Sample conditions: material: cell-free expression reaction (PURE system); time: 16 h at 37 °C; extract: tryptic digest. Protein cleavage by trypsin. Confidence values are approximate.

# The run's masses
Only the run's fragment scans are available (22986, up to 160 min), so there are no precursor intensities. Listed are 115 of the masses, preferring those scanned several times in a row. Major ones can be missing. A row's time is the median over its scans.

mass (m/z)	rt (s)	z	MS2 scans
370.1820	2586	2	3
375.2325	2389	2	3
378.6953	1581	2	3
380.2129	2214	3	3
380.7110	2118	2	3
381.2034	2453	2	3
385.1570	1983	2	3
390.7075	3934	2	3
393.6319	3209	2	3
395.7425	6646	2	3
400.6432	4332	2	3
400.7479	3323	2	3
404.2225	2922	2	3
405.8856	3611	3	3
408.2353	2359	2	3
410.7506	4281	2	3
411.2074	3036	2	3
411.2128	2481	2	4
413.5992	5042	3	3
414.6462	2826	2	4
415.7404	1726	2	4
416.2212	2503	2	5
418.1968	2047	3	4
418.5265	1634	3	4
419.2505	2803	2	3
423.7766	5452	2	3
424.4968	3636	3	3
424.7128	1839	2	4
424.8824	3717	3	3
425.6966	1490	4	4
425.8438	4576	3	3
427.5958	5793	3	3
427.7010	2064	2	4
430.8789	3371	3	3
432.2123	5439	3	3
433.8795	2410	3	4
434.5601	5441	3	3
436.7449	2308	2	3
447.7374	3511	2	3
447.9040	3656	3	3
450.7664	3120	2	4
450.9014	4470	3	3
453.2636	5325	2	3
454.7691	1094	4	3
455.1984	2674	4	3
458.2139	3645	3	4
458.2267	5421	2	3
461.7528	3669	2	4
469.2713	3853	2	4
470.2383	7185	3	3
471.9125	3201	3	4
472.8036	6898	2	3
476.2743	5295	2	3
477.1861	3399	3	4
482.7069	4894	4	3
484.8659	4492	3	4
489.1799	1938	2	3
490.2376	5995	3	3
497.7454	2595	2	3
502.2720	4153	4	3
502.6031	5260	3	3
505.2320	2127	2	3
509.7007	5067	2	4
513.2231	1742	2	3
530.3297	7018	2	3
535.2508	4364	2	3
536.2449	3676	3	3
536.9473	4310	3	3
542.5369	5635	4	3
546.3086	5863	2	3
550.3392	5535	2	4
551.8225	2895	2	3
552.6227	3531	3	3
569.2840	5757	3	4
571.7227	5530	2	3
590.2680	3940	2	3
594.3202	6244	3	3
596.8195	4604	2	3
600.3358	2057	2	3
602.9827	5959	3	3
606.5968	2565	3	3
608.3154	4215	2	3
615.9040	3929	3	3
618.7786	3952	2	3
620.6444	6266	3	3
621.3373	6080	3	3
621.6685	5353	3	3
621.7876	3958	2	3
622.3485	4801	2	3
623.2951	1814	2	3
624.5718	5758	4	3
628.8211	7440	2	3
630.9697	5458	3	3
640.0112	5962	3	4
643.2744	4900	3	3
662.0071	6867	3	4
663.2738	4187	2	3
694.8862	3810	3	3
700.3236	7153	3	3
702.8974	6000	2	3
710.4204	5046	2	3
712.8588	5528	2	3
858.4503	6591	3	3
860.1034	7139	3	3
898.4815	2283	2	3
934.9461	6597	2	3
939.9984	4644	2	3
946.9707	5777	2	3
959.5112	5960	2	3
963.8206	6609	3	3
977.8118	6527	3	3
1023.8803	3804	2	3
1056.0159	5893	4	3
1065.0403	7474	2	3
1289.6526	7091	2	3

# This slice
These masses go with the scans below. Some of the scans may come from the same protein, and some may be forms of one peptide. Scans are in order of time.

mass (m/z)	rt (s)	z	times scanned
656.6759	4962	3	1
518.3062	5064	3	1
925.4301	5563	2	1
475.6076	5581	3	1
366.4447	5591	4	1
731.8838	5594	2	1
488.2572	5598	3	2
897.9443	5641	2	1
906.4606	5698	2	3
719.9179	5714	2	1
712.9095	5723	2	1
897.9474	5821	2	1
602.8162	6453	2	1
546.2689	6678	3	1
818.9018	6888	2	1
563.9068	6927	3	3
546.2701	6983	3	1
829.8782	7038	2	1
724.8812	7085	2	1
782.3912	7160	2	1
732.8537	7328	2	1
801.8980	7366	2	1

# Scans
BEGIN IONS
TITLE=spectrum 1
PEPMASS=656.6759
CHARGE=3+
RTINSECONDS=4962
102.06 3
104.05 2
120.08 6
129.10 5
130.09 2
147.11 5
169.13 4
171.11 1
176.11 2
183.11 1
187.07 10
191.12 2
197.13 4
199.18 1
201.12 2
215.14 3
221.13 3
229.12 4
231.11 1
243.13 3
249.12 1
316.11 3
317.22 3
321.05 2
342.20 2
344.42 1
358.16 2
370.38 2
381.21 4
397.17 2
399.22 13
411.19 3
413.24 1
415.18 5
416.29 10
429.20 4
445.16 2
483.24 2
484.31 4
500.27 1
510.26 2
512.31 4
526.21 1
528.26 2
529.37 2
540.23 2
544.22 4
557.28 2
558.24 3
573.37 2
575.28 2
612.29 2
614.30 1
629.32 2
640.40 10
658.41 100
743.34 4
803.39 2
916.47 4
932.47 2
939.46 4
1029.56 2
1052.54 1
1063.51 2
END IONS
Assignment: RASNQGEPVILDINADAGK
Estimated probability: 90%
Runners-up: none
Explained peaks: 102.06 immonium E | 129.10 y1-H2O | 130.09 y1-NH3 | 147.11 y1 | 557.28 b5 | 575.28 y6 | 614.30 b6 | 743.34 b7 | 803.39 y8 | 916.47 y9 | 939.46 b9 | 1029.56 y10 | 1052.54 b10

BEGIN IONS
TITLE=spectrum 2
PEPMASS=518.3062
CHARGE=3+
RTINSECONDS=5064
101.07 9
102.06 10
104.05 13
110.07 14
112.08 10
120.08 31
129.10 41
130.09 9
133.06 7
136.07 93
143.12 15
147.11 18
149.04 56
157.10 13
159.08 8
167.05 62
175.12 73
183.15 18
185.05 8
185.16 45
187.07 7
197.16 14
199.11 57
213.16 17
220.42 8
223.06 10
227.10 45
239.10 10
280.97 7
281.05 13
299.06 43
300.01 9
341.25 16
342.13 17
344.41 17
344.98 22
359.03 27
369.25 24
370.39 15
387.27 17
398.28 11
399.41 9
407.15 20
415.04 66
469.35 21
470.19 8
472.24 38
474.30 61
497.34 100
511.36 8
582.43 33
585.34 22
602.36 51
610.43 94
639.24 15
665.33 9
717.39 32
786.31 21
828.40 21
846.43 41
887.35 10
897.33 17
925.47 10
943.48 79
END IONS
Assignment: KLVGVIPEDQSVLR
Estimated probability: 99%
Runners-up: none
Explained peaks: 101.07 immonium Q | 102.06 immonium E | 175.12 y1 | 341.25 b3 | 342.13 internal-PED | 369.25 internal-LVGV | 387.27 y3 | 398.28 b4 | 469.35 a5 | 470.19 internal-PEDQ | 472.24 y8++ | 474.30 y4 | 497.34 b5 | 582.43 a6 | 585.34 y5-NH3 | 602.36 y5 | 610.43 b6 | 717.39 y6 | 846.43 y7 | 925.47 y8-H2O | 943.48 y8

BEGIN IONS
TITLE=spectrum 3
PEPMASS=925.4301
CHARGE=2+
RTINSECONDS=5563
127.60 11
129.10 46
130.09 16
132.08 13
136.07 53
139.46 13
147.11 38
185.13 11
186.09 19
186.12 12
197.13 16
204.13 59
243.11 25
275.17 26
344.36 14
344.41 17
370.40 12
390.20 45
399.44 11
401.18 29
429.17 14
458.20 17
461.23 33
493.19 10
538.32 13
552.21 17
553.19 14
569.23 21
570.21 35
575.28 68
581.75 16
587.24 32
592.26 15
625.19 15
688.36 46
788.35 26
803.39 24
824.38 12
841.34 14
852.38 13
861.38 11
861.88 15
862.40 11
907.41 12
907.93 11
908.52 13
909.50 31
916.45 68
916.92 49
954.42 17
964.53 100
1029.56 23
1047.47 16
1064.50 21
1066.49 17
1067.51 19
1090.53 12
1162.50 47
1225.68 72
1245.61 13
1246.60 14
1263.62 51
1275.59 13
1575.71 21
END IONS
Relative to scan 1, the neutral mass is about 118.16 Da lighter. The peaks in common include that scan's y1, y6, y8 and y10. Shifted by that mass: scan 1's b7 to 625.19 (b6 here).
Assignment: ASNQGEPVILDINADAGK with a calcium ion in place of two protons (+37.947 Da); the site is not settled
Estimated probability: 90%
Runners-up: none
Explained peaks: 129.10 y1-H2O | 130.09 y1-NH3 | 147.11 y1 | 186.09 internal-QG | 186.12 y2-H2O | 197.13 internal-PV | 204.13 y2 | 243.11 internal-NQ | 275.17 y3 | 390.20 y4 | 401.18 b4 | 458.20 b5 | 461.23 y5 | 538.32 internal-PVILD | 575.28 y6 | 625.19 b6 | 688.36 y7 | 803.39 y8 | 916.92 precursor-NH3++ | 1029.56 y10 | 1047.47 b10 | 1162.50 b11 | 1225.68 y12 | 1275.59 b12 | 1575.71 b15

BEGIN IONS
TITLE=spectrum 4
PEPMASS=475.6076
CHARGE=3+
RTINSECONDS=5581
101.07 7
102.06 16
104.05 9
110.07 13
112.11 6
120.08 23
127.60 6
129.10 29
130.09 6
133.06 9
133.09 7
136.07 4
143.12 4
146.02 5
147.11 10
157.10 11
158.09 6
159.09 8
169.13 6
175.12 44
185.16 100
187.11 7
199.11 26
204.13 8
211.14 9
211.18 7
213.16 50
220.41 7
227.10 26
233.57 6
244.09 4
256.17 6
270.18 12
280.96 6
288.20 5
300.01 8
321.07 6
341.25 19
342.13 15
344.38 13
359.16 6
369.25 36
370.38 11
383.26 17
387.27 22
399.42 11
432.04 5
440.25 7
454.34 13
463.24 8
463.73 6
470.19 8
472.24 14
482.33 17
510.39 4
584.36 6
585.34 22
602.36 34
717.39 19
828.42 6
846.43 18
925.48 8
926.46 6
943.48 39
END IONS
Compared with scan 2, the neutral mass is about 128.10 Da lighter. Recurring here: scan 2's y1, y3, y5, y6, y7, y8 and y8++. Shifted by that mass: that scan's b3 to 213.16 (b2 here), b4 to 270.18 (b3 here), b5 to 369.25 (b4 here), b6 to 482.33 (b5 here).
Assignment: LVGVIPEDQSVLR
Estimated probability: 99%
Runners-up: none
Explained peaks: 101.07 immonium Q | 102.06 immonium E | 129.10 internal-VG-CO | 157.10 internal-VG | 158.09 y1-NH3 | 175.12 y1 | 185.16 a2 | 187.11 internal-SV | 199.11 internal-PE-CO | 211.14 internal-IP | 213.16 b2 | 227.10 internal-PE | 244.09 internal-DQ | 256.17 internal-VGV | 270.18 b3 | 288.20 y2 | 341.25 a4 | 342.13 internal-PED | 369.25 b4 | 387.27 y3 | 454.34 a5 | 463.24 y8-H2O++ | 463.73 y8-NH3++ | 470.19 internal-PEDQ | 472.24 y8++ | 482.33 b5 | 585.34 y5-NH3 | 602.36 y5 | 717.39 y6 | 828.42 y7-H2O | 846.43 y7 | 925.48 y8-H2O | 926.46 y8-NH3 | 943.48 y8

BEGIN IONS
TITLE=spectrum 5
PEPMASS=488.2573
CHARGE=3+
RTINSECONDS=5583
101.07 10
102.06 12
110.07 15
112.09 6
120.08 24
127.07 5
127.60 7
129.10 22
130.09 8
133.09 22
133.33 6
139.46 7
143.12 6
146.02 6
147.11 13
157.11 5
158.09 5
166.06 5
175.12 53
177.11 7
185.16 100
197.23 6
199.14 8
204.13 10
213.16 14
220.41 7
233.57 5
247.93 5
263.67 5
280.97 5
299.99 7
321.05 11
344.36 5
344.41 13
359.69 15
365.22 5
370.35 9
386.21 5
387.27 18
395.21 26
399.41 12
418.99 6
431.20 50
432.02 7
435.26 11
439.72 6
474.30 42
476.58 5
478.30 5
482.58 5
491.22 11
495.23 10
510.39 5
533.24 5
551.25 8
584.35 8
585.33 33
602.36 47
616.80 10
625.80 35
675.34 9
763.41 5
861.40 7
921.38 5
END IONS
Relative to scan 4, this peptide measures about 37.95 Da heavier. Recurring here: scan 4's b2, y1, y3 and y5. Moved by the same mass, divided by the ion's charge: scan 4's y8++ to 491.22.
Assignment: LVGVIPEDQSVLR and a calcium ion in place of two protons (+37.947 Da), position not fixed by the fragments
Estimated probability: 90%
Runners-up: none
Explained peaks: 101.07 immonium Q | 112.09 immonium R-NH3 | 157.11 y1-H2O | 158.09 y1-NH3 | 175.12 y1 | 185.16 a2 | 213.16 b2 | 387.27 y3 | 474.30 y4 | 482.58 precursor-NH3+++ | 491.22 y8++ | 584.35 y5-H2O | 585.33 y5-NH3 | 602.36 y5 | 616.80 y11-H2O++ | 625.80 y11++ | 675.34 y12++ | 861.40 b8

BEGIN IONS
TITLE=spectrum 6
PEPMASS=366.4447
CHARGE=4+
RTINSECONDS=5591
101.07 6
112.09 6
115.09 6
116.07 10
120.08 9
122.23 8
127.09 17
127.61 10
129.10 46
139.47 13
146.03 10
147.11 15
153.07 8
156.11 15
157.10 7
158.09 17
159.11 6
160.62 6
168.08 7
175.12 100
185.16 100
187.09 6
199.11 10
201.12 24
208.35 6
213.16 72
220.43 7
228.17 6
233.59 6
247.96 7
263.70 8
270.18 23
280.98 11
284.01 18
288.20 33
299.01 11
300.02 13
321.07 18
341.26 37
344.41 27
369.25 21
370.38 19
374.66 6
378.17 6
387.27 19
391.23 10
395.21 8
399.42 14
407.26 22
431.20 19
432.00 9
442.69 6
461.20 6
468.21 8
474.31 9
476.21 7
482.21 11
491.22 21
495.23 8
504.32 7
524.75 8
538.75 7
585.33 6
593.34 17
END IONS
Same neutral mass as scan 5, at another charge and at about the same time. A modification may sit on another residue here, which would move the fragments between the two sites. The peaks in common include that scan's b2, y1, y3, y4 and y8++.
Assignment: LVGVIPEDQSVLR with a calcium ion in place of two protons (+37.947 Da); the site is not settled
Estimated probability: 90%
Runners-up: none
Explained peaks: 101.07 immonium Q | 112.09 immonium R-NH3 | 129.10 internal-VG-CO | 157.10 internal-VG | 158.09 y1-NH3 | 175.12 y1 | 185.16 a2 | 213.16 b2 | 270.18 b3 | 288.20 y2 | 341.26 a4 | 369.25 b4 | 378.17 y6++ | 387.27 y3 | 442.69 y7++ | 474.31 y4 | 482.21 y8-H2O++ | 491.22 y8++ | 538.75 y9-H2O++ | 585.33 y5-NH3

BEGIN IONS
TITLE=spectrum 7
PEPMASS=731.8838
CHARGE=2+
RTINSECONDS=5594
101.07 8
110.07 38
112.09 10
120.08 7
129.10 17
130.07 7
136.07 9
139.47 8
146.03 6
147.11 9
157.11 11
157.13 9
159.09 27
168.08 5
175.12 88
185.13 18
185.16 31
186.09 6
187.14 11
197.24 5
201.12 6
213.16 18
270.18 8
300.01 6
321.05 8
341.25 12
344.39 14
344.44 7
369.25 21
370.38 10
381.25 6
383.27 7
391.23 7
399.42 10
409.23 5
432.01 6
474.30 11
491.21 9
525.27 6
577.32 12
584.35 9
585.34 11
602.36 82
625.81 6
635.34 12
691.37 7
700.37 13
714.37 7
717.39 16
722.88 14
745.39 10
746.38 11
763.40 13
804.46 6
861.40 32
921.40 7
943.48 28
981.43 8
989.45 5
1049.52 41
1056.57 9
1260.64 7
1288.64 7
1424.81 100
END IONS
The same neutral mass as scan 5, in a different charge state and at about the same time. Shared peaks include that scan's b2, b8, y1, y4, y5, y8++ and y11++.
Assignment: LVGVIPEDQSVLR with a calcium ion in place of two protons (+37.947 Da) (unlocalised)
Estimated probability: 90%
Runners-up: none
Explained peaks: 101.07 immonium Q | 112.09 immonium R-NH3 | 157.11 y1-H2O | 175.12 y1 | 185.16 a2 | 213.16 b2 | 270.18 b3 | 341.25 a4 | 369.25 b4 | 474.30 y4 | 491.21 y8++ | 584.35 y5-H2O | 585.34 y5-NH3 | 602.36 y5 | 625.81 y11++ | 700.37 y6-NH3 | 717.39 y6 | 722.88 precursor-H2O++ | 746.38 b7 | 861.40 b8 | 981.43 y8 | 989.45 b9 | 1288.64 b12

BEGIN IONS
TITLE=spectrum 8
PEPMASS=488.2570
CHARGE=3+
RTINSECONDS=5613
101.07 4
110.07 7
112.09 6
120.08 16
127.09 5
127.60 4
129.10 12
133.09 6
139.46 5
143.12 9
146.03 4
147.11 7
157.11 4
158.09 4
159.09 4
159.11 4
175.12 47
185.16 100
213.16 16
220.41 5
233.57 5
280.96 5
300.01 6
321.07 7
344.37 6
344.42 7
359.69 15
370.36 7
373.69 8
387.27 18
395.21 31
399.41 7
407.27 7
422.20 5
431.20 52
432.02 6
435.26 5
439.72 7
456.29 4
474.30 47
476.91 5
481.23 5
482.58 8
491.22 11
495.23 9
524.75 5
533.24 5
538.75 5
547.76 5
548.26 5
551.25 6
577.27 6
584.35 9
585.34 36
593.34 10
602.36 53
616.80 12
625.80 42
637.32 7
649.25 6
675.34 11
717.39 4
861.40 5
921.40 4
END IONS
The same neutral mass as scan 6, at another charge and at about the same time. A modification may sit on another residue here, which would move the fragments between the two sites. Recurring here: scan 6's b2, y1, y3, y4 and y8++.
Assignment: LVGVIPEDQSVLR with a calcium ion in place of two protons (+37.947 Da) (unlocalised)
Estimated probability: 90%
Runners-up: none
Explained peaks: 101.07 immonium Q | 112.09 immonium R-NH3 | 157.11 y1-H2O | 158.09 y1-NH3 | 175.12 y1 | 185.16 a2 | 213.16 b2 | 387.27 y3 | 456.29 y4-H2O | 474.30 y4 | 482.58 precursor-NH3+++ | 491.22 y8++ | 538.75 y9-H2O++ | 547.76 y9++ | 548.26 y9++ isotope | 584.35 y5-H2O | 585.34 y5-NH3 | 602.36 y5 | 616.80 y11-H2O++ | 625.80 y11++ | 675.34 y12++ | 717.39 y6 | 861.40 b8

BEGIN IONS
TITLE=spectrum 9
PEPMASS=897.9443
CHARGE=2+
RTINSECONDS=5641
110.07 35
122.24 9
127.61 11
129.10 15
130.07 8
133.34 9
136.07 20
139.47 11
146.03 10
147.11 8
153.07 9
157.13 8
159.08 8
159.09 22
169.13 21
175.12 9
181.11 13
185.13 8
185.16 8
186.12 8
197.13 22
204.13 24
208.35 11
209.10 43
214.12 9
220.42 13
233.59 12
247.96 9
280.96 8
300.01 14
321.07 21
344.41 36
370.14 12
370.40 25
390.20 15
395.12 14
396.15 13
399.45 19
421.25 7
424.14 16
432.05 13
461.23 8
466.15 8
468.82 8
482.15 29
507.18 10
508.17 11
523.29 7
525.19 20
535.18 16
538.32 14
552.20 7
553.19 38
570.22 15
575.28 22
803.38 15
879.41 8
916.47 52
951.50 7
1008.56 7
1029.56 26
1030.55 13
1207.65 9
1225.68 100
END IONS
Against scan 3, the neutral mass is about 54.97 Da lighter. Recurring here: scan 3's y1, y2, y4, y5, y6, y8, y10 and y12. Moved by the same mass: scan 3's b6 to 570.22.
Assignment: ASN[Ammonia-loss]QGEPVILDINADAGK
Estimated probability: 65%
Runners-up: ASNQ[Ammonia-loss]GEPVILDINADAGK (confidence 5%)
The doubt is over which residue is modified.
Explained peaks for the first candidate: 129.10 y1-H2O | 147.11 y1 | 159.08 b2 | 186.12 y2-H2O | 204.13 y2 | 370.14 internal-SN[Ammonia-loss]QG | 390.20 y4 | 424.14 b5-NH3 | 461.23 y5 | 538.32 internal-PVILD | 552.20 b6-H2O | 553.19 b6-NH3 | 570.22 b6 | 575.28 y6 | 803.38 y8 | 879.41 b9 | 916.47 y9 | 1029.56 y10 | 1207.65 y12-H2O | 1225.68 y12

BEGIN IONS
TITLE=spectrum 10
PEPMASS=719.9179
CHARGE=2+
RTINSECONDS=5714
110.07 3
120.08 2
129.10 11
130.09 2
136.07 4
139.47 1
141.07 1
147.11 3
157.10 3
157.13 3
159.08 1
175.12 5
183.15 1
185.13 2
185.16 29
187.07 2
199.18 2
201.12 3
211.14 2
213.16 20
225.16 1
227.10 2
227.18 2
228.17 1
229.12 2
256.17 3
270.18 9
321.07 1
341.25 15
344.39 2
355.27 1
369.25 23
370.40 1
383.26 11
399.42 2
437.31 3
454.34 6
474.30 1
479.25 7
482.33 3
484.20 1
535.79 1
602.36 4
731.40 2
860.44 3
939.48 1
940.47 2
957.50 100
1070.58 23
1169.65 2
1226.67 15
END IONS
Assignment: no confident match

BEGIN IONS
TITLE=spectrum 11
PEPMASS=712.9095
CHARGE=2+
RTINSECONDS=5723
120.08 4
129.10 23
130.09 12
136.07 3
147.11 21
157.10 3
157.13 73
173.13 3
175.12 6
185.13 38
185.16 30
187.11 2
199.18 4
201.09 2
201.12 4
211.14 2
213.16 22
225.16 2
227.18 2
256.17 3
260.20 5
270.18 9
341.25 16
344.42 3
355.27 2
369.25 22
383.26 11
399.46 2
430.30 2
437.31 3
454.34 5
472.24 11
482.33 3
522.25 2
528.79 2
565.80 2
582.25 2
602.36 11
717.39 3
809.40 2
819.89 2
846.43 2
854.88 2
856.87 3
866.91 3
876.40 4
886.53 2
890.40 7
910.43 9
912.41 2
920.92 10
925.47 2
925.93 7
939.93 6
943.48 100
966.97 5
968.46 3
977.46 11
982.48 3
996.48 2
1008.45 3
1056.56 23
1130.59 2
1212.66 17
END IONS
The same neutral mass as scan 4, in a different charge state, but 2 min later. Shared peaks include that scan's b4, b5, y1, y5, y6, y7, y8 and y8++.
Assignment: LVGVIPEDQSVLR
Estimated probability: 99%
Runners-up: none
Explained peaks: 129.10 internal-VG-CO | 157.10 internal-VG | 175.12 y1 | 185.16 a2 | 187.11 internal-SV | 211.14 internal-IP | 213.16 b2 | 256.17 internal-VGV | 270.18 b3 | 341.25 a4 | 369.25 b4 | 454.34 a5 | 472.24 y8++ | 482.33 b5 | 528.79 y9++ | 602.36 y5 | 717.39 y6 | 846.43 y7 | 925.47 y8-H2O | 943.48 y8 | 1056.56 y9 | 1212.66 y11

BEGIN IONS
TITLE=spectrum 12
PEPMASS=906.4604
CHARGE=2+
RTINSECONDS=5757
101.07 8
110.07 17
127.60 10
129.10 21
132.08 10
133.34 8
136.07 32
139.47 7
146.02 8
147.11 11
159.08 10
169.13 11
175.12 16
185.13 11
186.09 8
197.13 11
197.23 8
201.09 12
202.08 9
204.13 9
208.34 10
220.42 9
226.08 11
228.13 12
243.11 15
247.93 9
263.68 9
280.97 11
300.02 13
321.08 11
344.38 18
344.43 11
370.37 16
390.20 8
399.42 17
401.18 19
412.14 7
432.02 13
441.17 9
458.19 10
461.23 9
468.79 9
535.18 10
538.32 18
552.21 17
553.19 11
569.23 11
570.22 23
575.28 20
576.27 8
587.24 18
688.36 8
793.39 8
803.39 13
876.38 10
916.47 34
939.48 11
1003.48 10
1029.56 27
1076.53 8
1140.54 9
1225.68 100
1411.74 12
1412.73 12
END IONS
Relative to scan 3, this peptide measures about 37.94 Da lighter. Shared peaks include scan 3's y2, y4, y5, y6, y7, y8, y10 and y12. Moved by the same mass: that scan's b6 to 587.24.
Assignment: ASNQGEPVILDINADAGK
Estimated probability: 99%
Runners-up: none
Explained peaks: 101.07 immonium Q | 129.10 y1-H2O | 147.11 y1 | 159.08 b2 | 204.13 y2 | 390.20 y4 | 401.18 b4 | 441.17 b5-NH3 | 461.23 y5 | 538.32 internal-PVILD | 569.23 b6-H2O | 570.22 b6-NH3 | 575.28 y6 | 587.24 b6 | 688.36 y7 | 803.39 y8 | 916.47 y9 | 1029.56 y10 | 1225.68 y12 | 1411.74 y14

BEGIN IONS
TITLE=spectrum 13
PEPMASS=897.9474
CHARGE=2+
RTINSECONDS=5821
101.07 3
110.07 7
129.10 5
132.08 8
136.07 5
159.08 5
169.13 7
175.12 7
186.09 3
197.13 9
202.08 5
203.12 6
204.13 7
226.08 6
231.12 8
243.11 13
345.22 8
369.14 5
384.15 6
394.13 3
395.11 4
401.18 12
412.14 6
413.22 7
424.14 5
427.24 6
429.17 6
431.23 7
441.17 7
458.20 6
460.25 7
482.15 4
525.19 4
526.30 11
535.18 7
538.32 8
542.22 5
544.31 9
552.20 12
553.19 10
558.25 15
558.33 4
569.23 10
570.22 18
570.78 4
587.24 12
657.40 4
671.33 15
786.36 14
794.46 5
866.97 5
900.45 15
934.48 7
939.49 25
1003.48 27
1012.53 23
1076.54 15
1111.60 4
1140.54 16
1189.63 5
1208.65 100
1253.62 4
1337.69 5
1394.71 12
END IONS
Against scan 12, the neutral mass is about 17.03 Da lighter. Shared peaks include that scan's b2, b4, b6 and y2. Moved by the same mass: that scan's y6 to 558.25, y7 to 671.33, y8 to 786.36, y10 to 1012.53, y12 to 1208.65.
Assignment: ASNQGEPVILDIN[Ammonia-loss]ADAGK
Estimated probability: 70%
Runners-up: none
Explained peaks: 101.07 immonium Q | 129.10 y1-H2O | 159.08 b2 | 169.13 internal-PV-CO | 186.09 internal-QG | 197.13 internal-PV | 202.08 internal-SN | 204.13 y2 | 243.11 internal-NQ | 384.15 b4-NH3 | 401.18 b4 | 429.17 internal-NQGE | 441.17 b5-NH3 | 458.20 b5 | 538.32 internal-PVILD | 558.25 y6 | 569.23 b6-H2O | 570.22 b6-NH3 | 587.24 b6 | 671.33 y7 | 786.36 y8 | 1012.53 y10 | 1111.60 y11 | 1208.65 y12 | 1337.69 y13 | 1394.71 y14

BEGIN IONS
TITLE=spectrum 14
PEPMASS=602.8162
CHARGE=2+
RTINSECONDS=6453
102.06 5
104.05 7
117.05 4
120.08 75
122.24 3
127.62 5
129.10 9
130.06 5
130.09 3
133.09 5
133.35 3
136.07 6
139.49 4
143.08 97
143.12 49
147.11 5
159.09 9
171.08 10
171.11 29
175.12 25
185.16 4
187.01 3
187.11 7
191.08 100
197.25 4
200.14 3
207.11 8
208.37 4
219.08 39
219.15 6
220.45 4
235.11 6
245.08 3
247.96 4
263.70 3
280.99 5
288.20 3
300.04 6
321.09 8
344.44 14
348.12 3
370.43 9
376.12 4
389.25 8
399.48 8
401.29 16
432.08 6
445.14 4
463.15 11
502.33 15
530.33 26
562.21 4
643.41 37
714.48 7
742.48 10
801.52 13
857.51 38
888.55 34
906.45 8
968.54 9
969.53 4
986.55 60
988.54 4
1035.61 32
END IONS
Assignment: SMEDVLEILR
Estimated probability: 99%
Runners-up: none
Explained peaks: 102.06 immonium E | 104.05 immonium M | 175.12 y1 | 191.08 a2 | 219.08 b2 | 245.08 internal-ED | 288.20 y2 | 348.12 b3 | 376.12 internal-MED | 401.29 y3 | 445.14 b4-H2O | 463.15 b4 | 530.33 y4 | 562.21 b5 | 643.41 y5 | 742.48 y6 | 857.51 y7 | 968.54 y8-H2O | 969.53 y8-NH3 | 986.55 y8

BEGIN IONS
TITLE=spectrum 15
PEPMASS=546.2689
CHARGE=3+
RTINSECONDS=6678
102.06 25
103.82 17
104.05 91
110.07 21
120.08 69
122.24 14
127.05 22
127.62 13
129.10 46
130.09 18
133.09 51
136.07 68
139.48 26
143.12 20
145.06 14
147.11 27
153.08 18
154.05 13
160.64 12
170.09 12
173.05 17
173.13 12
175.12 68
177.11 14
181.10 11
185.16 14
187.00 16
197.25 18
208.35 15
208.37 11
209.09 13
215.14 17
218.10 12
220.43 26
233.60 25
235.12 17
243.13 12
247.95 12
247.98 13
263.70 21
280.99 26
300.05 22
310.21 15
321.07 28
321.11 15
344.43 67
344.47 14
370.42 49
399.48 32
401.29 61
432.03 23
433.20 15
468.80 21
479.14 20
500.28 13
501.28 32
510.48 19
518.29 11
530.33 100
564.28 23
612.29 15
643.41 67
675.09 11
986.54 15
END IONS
Against scan 14, this peptide measures about 432.17 Da heavier. Recurring here: that scan's y1, y3, y4, y5 and y8.
Assignment: GDMLSM[Oxidation]EDVLEILR
Estimated probability: 60%
Runners-up: GDM[Oxidation]LSMEDVLEILR (confidence 30%)
The doubt is over which residue is modified.
Explained peaks for the first candidate: 102.06 immonium E | 104.05 immonium M | 145.06 a2 | 173.05 b2 | 175.12 y1 | 401.29 y3 | 479.14 internal-SM[Oxidation]ED | 530.33 y4 | 643.41 y5 | 986.54 y8

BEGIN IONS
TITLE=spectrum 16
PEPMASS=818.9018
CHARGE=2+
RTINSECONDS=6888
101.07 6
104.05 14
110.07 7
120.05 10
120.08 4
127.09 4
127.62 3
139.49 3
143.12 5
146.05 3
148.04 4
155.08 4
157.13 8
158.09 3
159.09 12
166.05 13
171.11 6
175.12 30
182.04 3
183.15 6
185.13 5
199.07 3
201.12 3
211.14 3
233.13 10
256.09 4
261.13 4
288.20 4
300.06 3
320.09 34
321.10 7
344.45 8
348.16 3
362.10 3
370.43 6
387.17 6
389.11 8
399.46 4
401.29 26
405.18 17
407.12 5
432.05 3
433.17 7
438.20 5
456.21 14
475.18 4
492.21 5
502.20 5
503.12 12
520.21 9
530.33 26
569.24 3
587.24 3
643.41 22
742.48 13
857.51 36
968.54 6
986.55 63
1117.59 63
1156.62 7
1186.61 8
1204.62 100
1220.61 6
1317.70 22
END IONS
Relative to scan 14, the neutral mass is about 432.17 Da heavier. Recurring here: scan 14's y1, y2, y3, y4, y5, y6, y7 and y8.
Assignment: GDM[Oxidation]LSMEDVLEILR
Estimated probability: 99%
Runners-up: none
Explained peaks: 104.05 immonium M | 158.09 y1-NH3 | 175.12 y1 | 201.12 internal-LS | 233.13 internal-M[Oxidation]L-CO | 256.09 b3-CH4SO | 261.13 internal-M[Oxidation]L | 288.20 y2 | 320.09 b3 | 348.16 internal-M[Oxidation]LS | 401.29 y3 | 405.18 a4 | 433.17 b4 | 456.21 b5-CH4SO | 475.18 internal-MEDV | 492.21 a5 | 502.20 b5-H2O | 520.21 b5 | 530.33 y4 | 643.41 y5 | 742.48 y6 | 857.51 y7 | 968.54 y8-H2O | 986.55 y8 | 1117.59 y9 | 1186.61 y10-H2O | 1204.62 y10 | 1317.70 y11

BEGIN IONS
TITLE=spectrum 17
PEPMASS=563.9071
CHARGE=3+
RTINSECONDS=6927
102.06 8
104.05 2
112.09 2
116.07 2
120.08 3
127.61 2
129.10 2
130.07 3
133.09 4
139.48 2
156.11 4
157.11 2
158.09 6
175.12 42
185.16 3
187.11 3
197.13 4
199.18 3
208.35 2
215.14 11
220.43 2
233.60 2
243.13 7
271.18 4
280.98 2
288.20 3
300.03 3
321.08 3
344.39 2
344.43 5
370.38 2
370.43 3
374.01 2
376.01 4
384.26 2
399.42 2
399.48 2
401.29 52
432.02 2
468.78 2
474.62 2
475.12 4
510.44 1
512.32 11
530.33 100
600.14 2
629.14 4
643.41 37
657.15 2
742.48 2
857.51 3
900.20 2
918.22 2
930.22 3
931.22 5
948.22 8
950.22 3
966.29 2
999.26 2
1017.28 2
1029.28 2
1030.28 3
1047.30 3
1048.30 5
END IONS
Compared with scan 16, this peptide measures about 52.91 Da heavier. The peaks in common include scan 16's y1, y2, y3, y4, y5, y6 and y7.
Assignment: GDMLSM[Oxidation]EDVLEILR with an iron(III) ion in place of three protons (+52.911 Da) (unlocalised)
Estimated probability: 60%
Runners-up: GDM[Oxidation]LSMEDVLEILR and an iron(III) ion in place of three protons (+52.911 Da), position not fixed by the fragments (confidence 25%)
The doubt is over which residue is modified.
Explained peaks for the first candidate: 102.06 immonium E | 104.05 immonium M | 112.09 immonium R-NH3 | 157.11 y1-H2O | 158.09 y1-NH3 | 175.12 y1 | 215.14 internal-LE-CO | 243.13 internal-LE | 271.18 y2-NH3 | 288.20 y2 | 384.26 y3-NH3 | 401.29 y3 | 512.32 y4-H2O | 530.33 y4 | 643.41 y5 | 742.48 y6 | 857.51 y7 | 930.22 b8-H2O | 948.22 b8 | 1029.28 b9-H2O | 1047.30 b9

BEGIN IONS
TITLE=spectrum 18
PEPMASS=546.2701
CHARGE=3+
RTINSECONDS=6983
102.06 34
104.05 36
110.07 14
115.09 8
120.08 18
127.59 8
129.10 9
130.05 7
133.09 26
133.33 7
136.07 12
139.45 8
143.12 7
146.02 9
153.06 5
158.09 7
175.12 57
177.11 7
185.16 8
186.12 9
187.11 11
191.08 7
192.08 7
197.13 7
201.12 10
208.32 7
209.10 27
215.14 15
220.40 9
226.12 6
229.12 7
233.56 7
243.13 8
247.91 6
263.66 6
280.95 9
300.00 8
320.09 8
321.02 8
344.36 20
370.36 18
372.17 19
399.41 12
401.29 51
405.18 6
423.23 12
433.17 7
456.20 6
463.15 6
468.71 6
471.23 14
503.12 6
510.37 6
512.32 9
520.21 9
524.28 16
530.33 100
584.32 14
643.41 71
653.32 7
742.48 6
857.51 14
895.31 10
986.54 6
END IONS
Same neutral mass as scan 16, at another charge, but 2 min later. The peaks in common include that scan's b4, y1, y3, y4, y5, y6, y7 and y8.
Assignment: GDM[Oxidation]LSMEDVLEILR
Estimated probability: 98%
Runners-up: none
Explained peaks: 102.06 immonium E | 104.05 immonium M | 158.09 y1-NH3 | 175.12 y1 | 201.12 internal-LS | 215.14 internal-LE-CO | 243.13 internal-LE | 320.09 b3 | 401.29 y3 | 405.18 a4 | 433.17 b4 | 456.20 b5-CH4SO | 463.15 internal-SMED | 512.32 y4-H2O | 530.33 y4 | 643.41 y5 | 742.48 y6 | 857.51 y7 | 895.31 b8 | 986.54 y8

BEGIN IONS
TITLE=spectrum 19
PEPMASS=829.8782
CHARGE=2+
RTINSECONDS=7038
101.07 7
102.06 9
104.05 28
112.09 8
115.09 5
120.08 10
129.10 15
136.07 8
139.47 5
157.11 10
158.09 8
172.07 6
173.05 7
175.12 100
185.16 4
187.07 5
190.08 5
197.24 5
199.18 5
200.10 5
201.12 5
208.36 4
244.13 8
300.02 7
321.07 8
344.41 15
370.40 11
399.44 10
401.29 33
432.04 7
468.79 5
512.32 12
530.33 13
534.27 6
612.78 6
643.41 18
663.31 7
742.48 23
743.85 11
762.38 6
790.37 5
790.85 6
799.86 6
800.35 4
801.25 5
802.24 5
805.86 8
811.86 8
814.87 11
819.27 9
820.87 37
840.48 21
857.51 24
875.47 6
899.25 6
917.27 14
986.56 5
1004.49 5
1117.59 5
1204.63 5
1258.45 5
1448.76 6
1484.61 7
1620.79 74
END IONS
Compared with scan 16, the neutral mass is about 21.95 Da heavier. The peaks in common include that scan's y3, y4, y5, y6, y7, y8, y9 and y10.
Assignment: GDMLSMEDVLEILR + a calcium ion in place of two protons (+37.947 Da) (site open)
Estimated probability: 90%
Runners-up: none
Explained peaks: 102.06 immonium E | 104.05 immonium M | 112.09 immonium R-NH3 | 157.11 y1-H2O | 158.09 y1-NH3 | 175.12 y1 | 201.12 internal-LS | 401.29 y3 | 512.32 y4-H2O | 530.33 y4 | 643.41 y5 | 742.48 y6 | 802.24 b7 | 820.87 precursor-H2O++ | 840.48 y7-NH3 | 857.51 y7 | 899.25 b8-H2O | 917.27 b8 | 986.56 y8 | 1117.59 y9 | 1204.63 y10 | 1258.45 b11 | 1448.76 y12 | 1484.61 b13

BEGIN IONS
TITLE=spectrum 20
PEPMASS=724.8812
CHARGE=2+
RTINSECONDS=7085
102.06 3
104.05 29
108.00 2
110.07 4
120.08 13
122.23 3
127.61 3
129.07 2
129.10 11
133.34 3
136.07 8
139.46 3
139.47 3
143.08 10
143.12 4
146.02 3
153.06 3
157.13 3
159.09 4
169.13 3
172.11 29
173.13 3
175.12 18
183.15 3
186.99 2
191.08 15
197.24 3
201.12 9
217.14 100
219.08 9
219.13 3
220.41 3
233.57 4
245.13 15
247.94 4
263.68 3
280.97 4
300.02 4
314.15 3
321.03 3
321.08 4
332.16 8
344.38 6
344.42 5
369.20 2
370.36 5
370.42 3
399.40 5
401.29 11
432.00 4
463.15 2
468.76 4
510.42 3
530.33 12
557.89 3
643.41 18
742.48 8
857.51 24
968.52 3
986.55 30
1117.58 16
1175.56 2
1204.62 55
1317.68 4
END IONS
Relative to scan 14, this peptide measures about 244.13 Da heavier. Shared peaks include scan 14's y1, y3, y4, y5, y6, y7 and y8.
Assignment: MLSMEDVLEILR
Estimated probability: 99%
Runners-up: none
Explained peaks: 102.06 immonium E | 104.05 immonium M | 173.13 internal-LS-CO | 175.12 y1 | 191.08 internal-SM-CO | 201.12 internal-LS | 217.14 a2 | 219.08 internal-SM | 245.13 b2 | 314.15 b3-H2O | 332.16 b3 | 401.29 y3 | 463.15 internal-SMED | 530.33 y4 | 643.41 y5 | 742.48 y6 | 857.51 y7 | 986.55 y8 | 1117.58 y9 | 1204.62 y10

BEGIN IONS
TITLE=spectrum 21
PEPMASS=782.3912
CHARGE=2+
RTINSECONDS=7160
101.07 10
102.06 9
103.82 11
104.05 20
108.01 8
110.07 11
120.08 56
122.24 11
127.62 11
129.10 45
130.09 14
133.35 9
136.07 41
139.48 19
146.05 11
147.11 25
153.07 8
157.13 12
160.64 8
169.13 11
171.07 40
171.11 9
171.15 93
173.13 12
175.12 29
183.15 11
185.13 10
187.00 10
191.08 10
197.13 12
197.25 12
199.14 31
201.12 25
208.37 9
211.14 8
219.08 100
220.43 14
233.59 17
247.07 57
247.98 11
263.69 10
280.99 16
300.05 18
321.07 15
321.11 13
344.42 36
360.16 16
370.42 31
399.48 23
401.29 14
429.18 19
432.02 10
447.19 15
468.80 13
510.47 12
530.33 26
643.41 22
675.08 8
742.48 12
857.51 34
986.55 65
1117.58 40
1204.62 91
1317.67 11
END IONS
Compared with scan 20, this peptide measures about 115.02 Da heavier. The peaks in common include scan 20's y3, y4, y5, y6, y7, y8, y9 and y10. Shifted by that mass: scan 20's b2 to 360.16 (b3 here), b3 to 447.19 (b4 here).
Assignment: DMLSMEDVLEILR
Estimated probability: 99%
Runners-up: none
Explained peaks: 102.06 immonium E | 104.05 immonium M | 175.12 y1 | 219.08 a2 | 247.07 b2 | 360.16 b3 | 401.29 y3 | 429.18 b4-H2O | 447.19 b4 | 530.33 y4 | 643.41 y5 | 742.48 y6 | 857.51 y7 | 986.55 y8 | 1117.58 y9 | 1204.62 y10

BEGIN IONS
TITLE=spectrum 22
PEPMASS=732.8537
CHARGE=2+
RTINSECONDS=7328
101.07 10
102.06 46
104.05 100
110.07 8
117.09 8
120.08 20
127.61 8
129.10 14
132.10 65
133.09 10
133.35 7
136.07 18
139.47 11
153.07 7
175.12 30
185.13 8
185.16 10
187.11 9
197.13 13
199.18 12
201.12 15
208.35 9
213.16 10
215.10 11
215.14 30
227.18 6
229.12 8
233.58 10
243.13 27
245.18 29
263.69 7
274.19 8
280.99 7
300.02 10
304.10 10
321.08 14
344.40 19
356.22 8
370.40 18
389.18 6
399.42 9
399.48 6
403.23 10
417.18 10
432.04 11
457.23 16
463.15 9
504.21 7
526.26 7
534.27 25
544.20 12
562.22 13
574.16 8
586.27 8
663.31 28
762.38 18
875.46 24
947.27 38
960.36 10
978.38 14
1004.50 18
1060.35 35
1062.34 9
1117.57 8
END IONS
Assignment: GDMLSMEDVLEIL
Estimated probability: 99%
Runners-up: none
Explained peaks: 102.06 immonium E | 104.05 immonium M | 132.10 y1 | 227.18 y2-H2O | 245.18 y2 | 304.10 b3 | 356.22 y3-H2O | 389.18 a4 | 417.18 b4 | 457.23 internal-EDVL | 463.15 internal-SMED | 504.21 b5 | 960.36 b9-H2O | 978.38 b9

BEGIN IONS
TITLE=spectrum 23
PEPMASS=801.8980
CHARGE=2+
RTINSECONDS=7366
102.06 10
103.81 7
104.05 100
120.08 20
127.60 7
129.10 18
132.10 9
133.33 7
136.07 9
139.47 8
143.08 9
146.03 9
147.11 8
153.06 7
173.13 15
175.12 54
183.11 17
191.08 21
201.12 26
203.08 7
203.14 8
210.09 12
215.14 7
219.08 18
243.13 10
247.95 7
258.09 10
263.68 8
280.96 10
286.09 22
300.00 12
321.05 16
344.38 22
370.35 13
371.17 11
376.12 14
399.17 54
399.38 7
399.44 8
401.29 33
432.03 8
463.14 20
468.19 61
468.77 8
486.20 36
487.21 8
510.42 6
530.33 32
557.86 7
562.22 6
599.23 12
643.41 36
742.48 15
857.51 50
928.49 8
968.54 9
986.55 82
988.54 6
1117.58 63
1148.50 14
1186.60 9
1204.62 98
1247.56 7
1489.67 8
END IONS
Against scan 18, this peptide measures about 34.01 Da lighter. The peaks in common include scan 18's y1, y3, y4, y5, y6, y7 and y8. Shifted by that mass: scan 18's b3 to 286.09, b4 to 399.17.
Assignment: GD[Dehydrated]MLSMEDVLEILR
Estimated probability: 85%
Runners-up: none
Explained peaks: 102.06 immonium E | 104.05 immonium M | 173.13 internal-LS-CO | 175.12 y1 | 183.11 internal-LS-H2O | 191.08 internal-SM-CO | 201.12 internal-LS | 215.14 internal-LE-CO | 219.08 internal-SM | 243.13 internal-LE | 258.09 a3 | 286.09 b3 | 371.17 a4 | 376.12 internal-MED | 399.17 b4 | 401.29 y3 | 463.14 internal-SMED | 468.19 b5-H2O | 486.20 b5 | 530.33 y4 | 599.23 b6-H2O | 643.41 y5 | 742.48 y6 | 857.51 y7 | 968.54 y8-H2O | 986.55 y8 | 1117.58 y9 | 1186.60 y10-H2O | 1204.62 y10

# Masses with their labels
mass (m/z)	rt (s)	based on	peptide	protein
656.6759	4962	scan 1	RASNQGEPVILDINADAGK	minD
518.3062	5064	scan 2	KLVGVIPEDQSVLR	minD
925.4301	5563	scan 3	ASNQGEPVILDINADAGK and a calcium ion in place of two protons (+37.947 Da), position not fixed by the fragments	minD
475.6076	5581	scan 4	LVGVIPEDQSVLR	minD
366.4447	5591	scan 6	LVGVIPEDQSVLR + a calcium ion in place of two protons (+37.947 Da) (site open)	minD
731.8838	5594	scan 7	LVGVIPEDQSVLR with a calcium ion in place of two protons (+37.947 Da) (unlocalised)	minD
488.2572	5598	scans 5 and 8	LVGVIPEDQSVLR, carrying a calcium ion in place of two protons (+37.947 Da) at an undetermined site	minD
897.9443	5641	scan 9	ASN[Ammonia-loss]QGEPVILDINADAGK (uncertain)	minD, if the peptide is right
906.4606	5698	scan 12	ASNQGEPVILDINADAGK	minD
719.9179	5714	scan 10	unknown	-
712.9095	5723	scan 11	LVGVIPEDQSVLR	minD
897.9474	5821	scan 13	ASNQGEPVILDIN[Ammonia-loss]ADAGK (uncertain)	minD, if the peptide is right
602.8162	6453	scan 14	SMEDVLEILR	minD
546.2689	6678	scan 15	GDMLSM[Oxidation]EDVLEILR (site uncertain)	minD
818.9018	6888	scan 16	GDM[Oxidation]LSMEDVLEILR	minD
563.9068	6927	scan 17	GDMLSM[Oxidation]EDVLEILR + an iron(III) ion in place of three protons (+52.911 Da) (site open) (site uncertain)	minD
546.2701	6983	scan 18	GDM[Oxidation]LSMEDVLEILR	minD
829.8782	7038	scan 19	GDMLSMEDVLEILR, carrying a calcium ion in place of two protons (+37.947 Da) at an undetermined site	minD
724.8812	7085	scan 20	MLSMEDVLEILR	minD
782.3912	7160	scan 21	DMLSMEDVLEILR	minD
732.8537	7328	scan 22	GDMLSMEDVLEIL	minD
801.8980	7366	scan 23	GD[Dehydrated]MLSMEDVLEILR	minD

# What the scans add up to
- Scans 1, 2, 3, 4, 5, 6, 7, 8, 11, 12, 14, 15, 16, 17, 18, 19, 20, 21, 22 and 23: 9 peptides of Septum site-determining protein MinD (minD, P0AEZ5, Escherichia coli). These scans cover residues 191-204 and 206-237 of its 270 residues. Scans 9 and 13 may belong here too.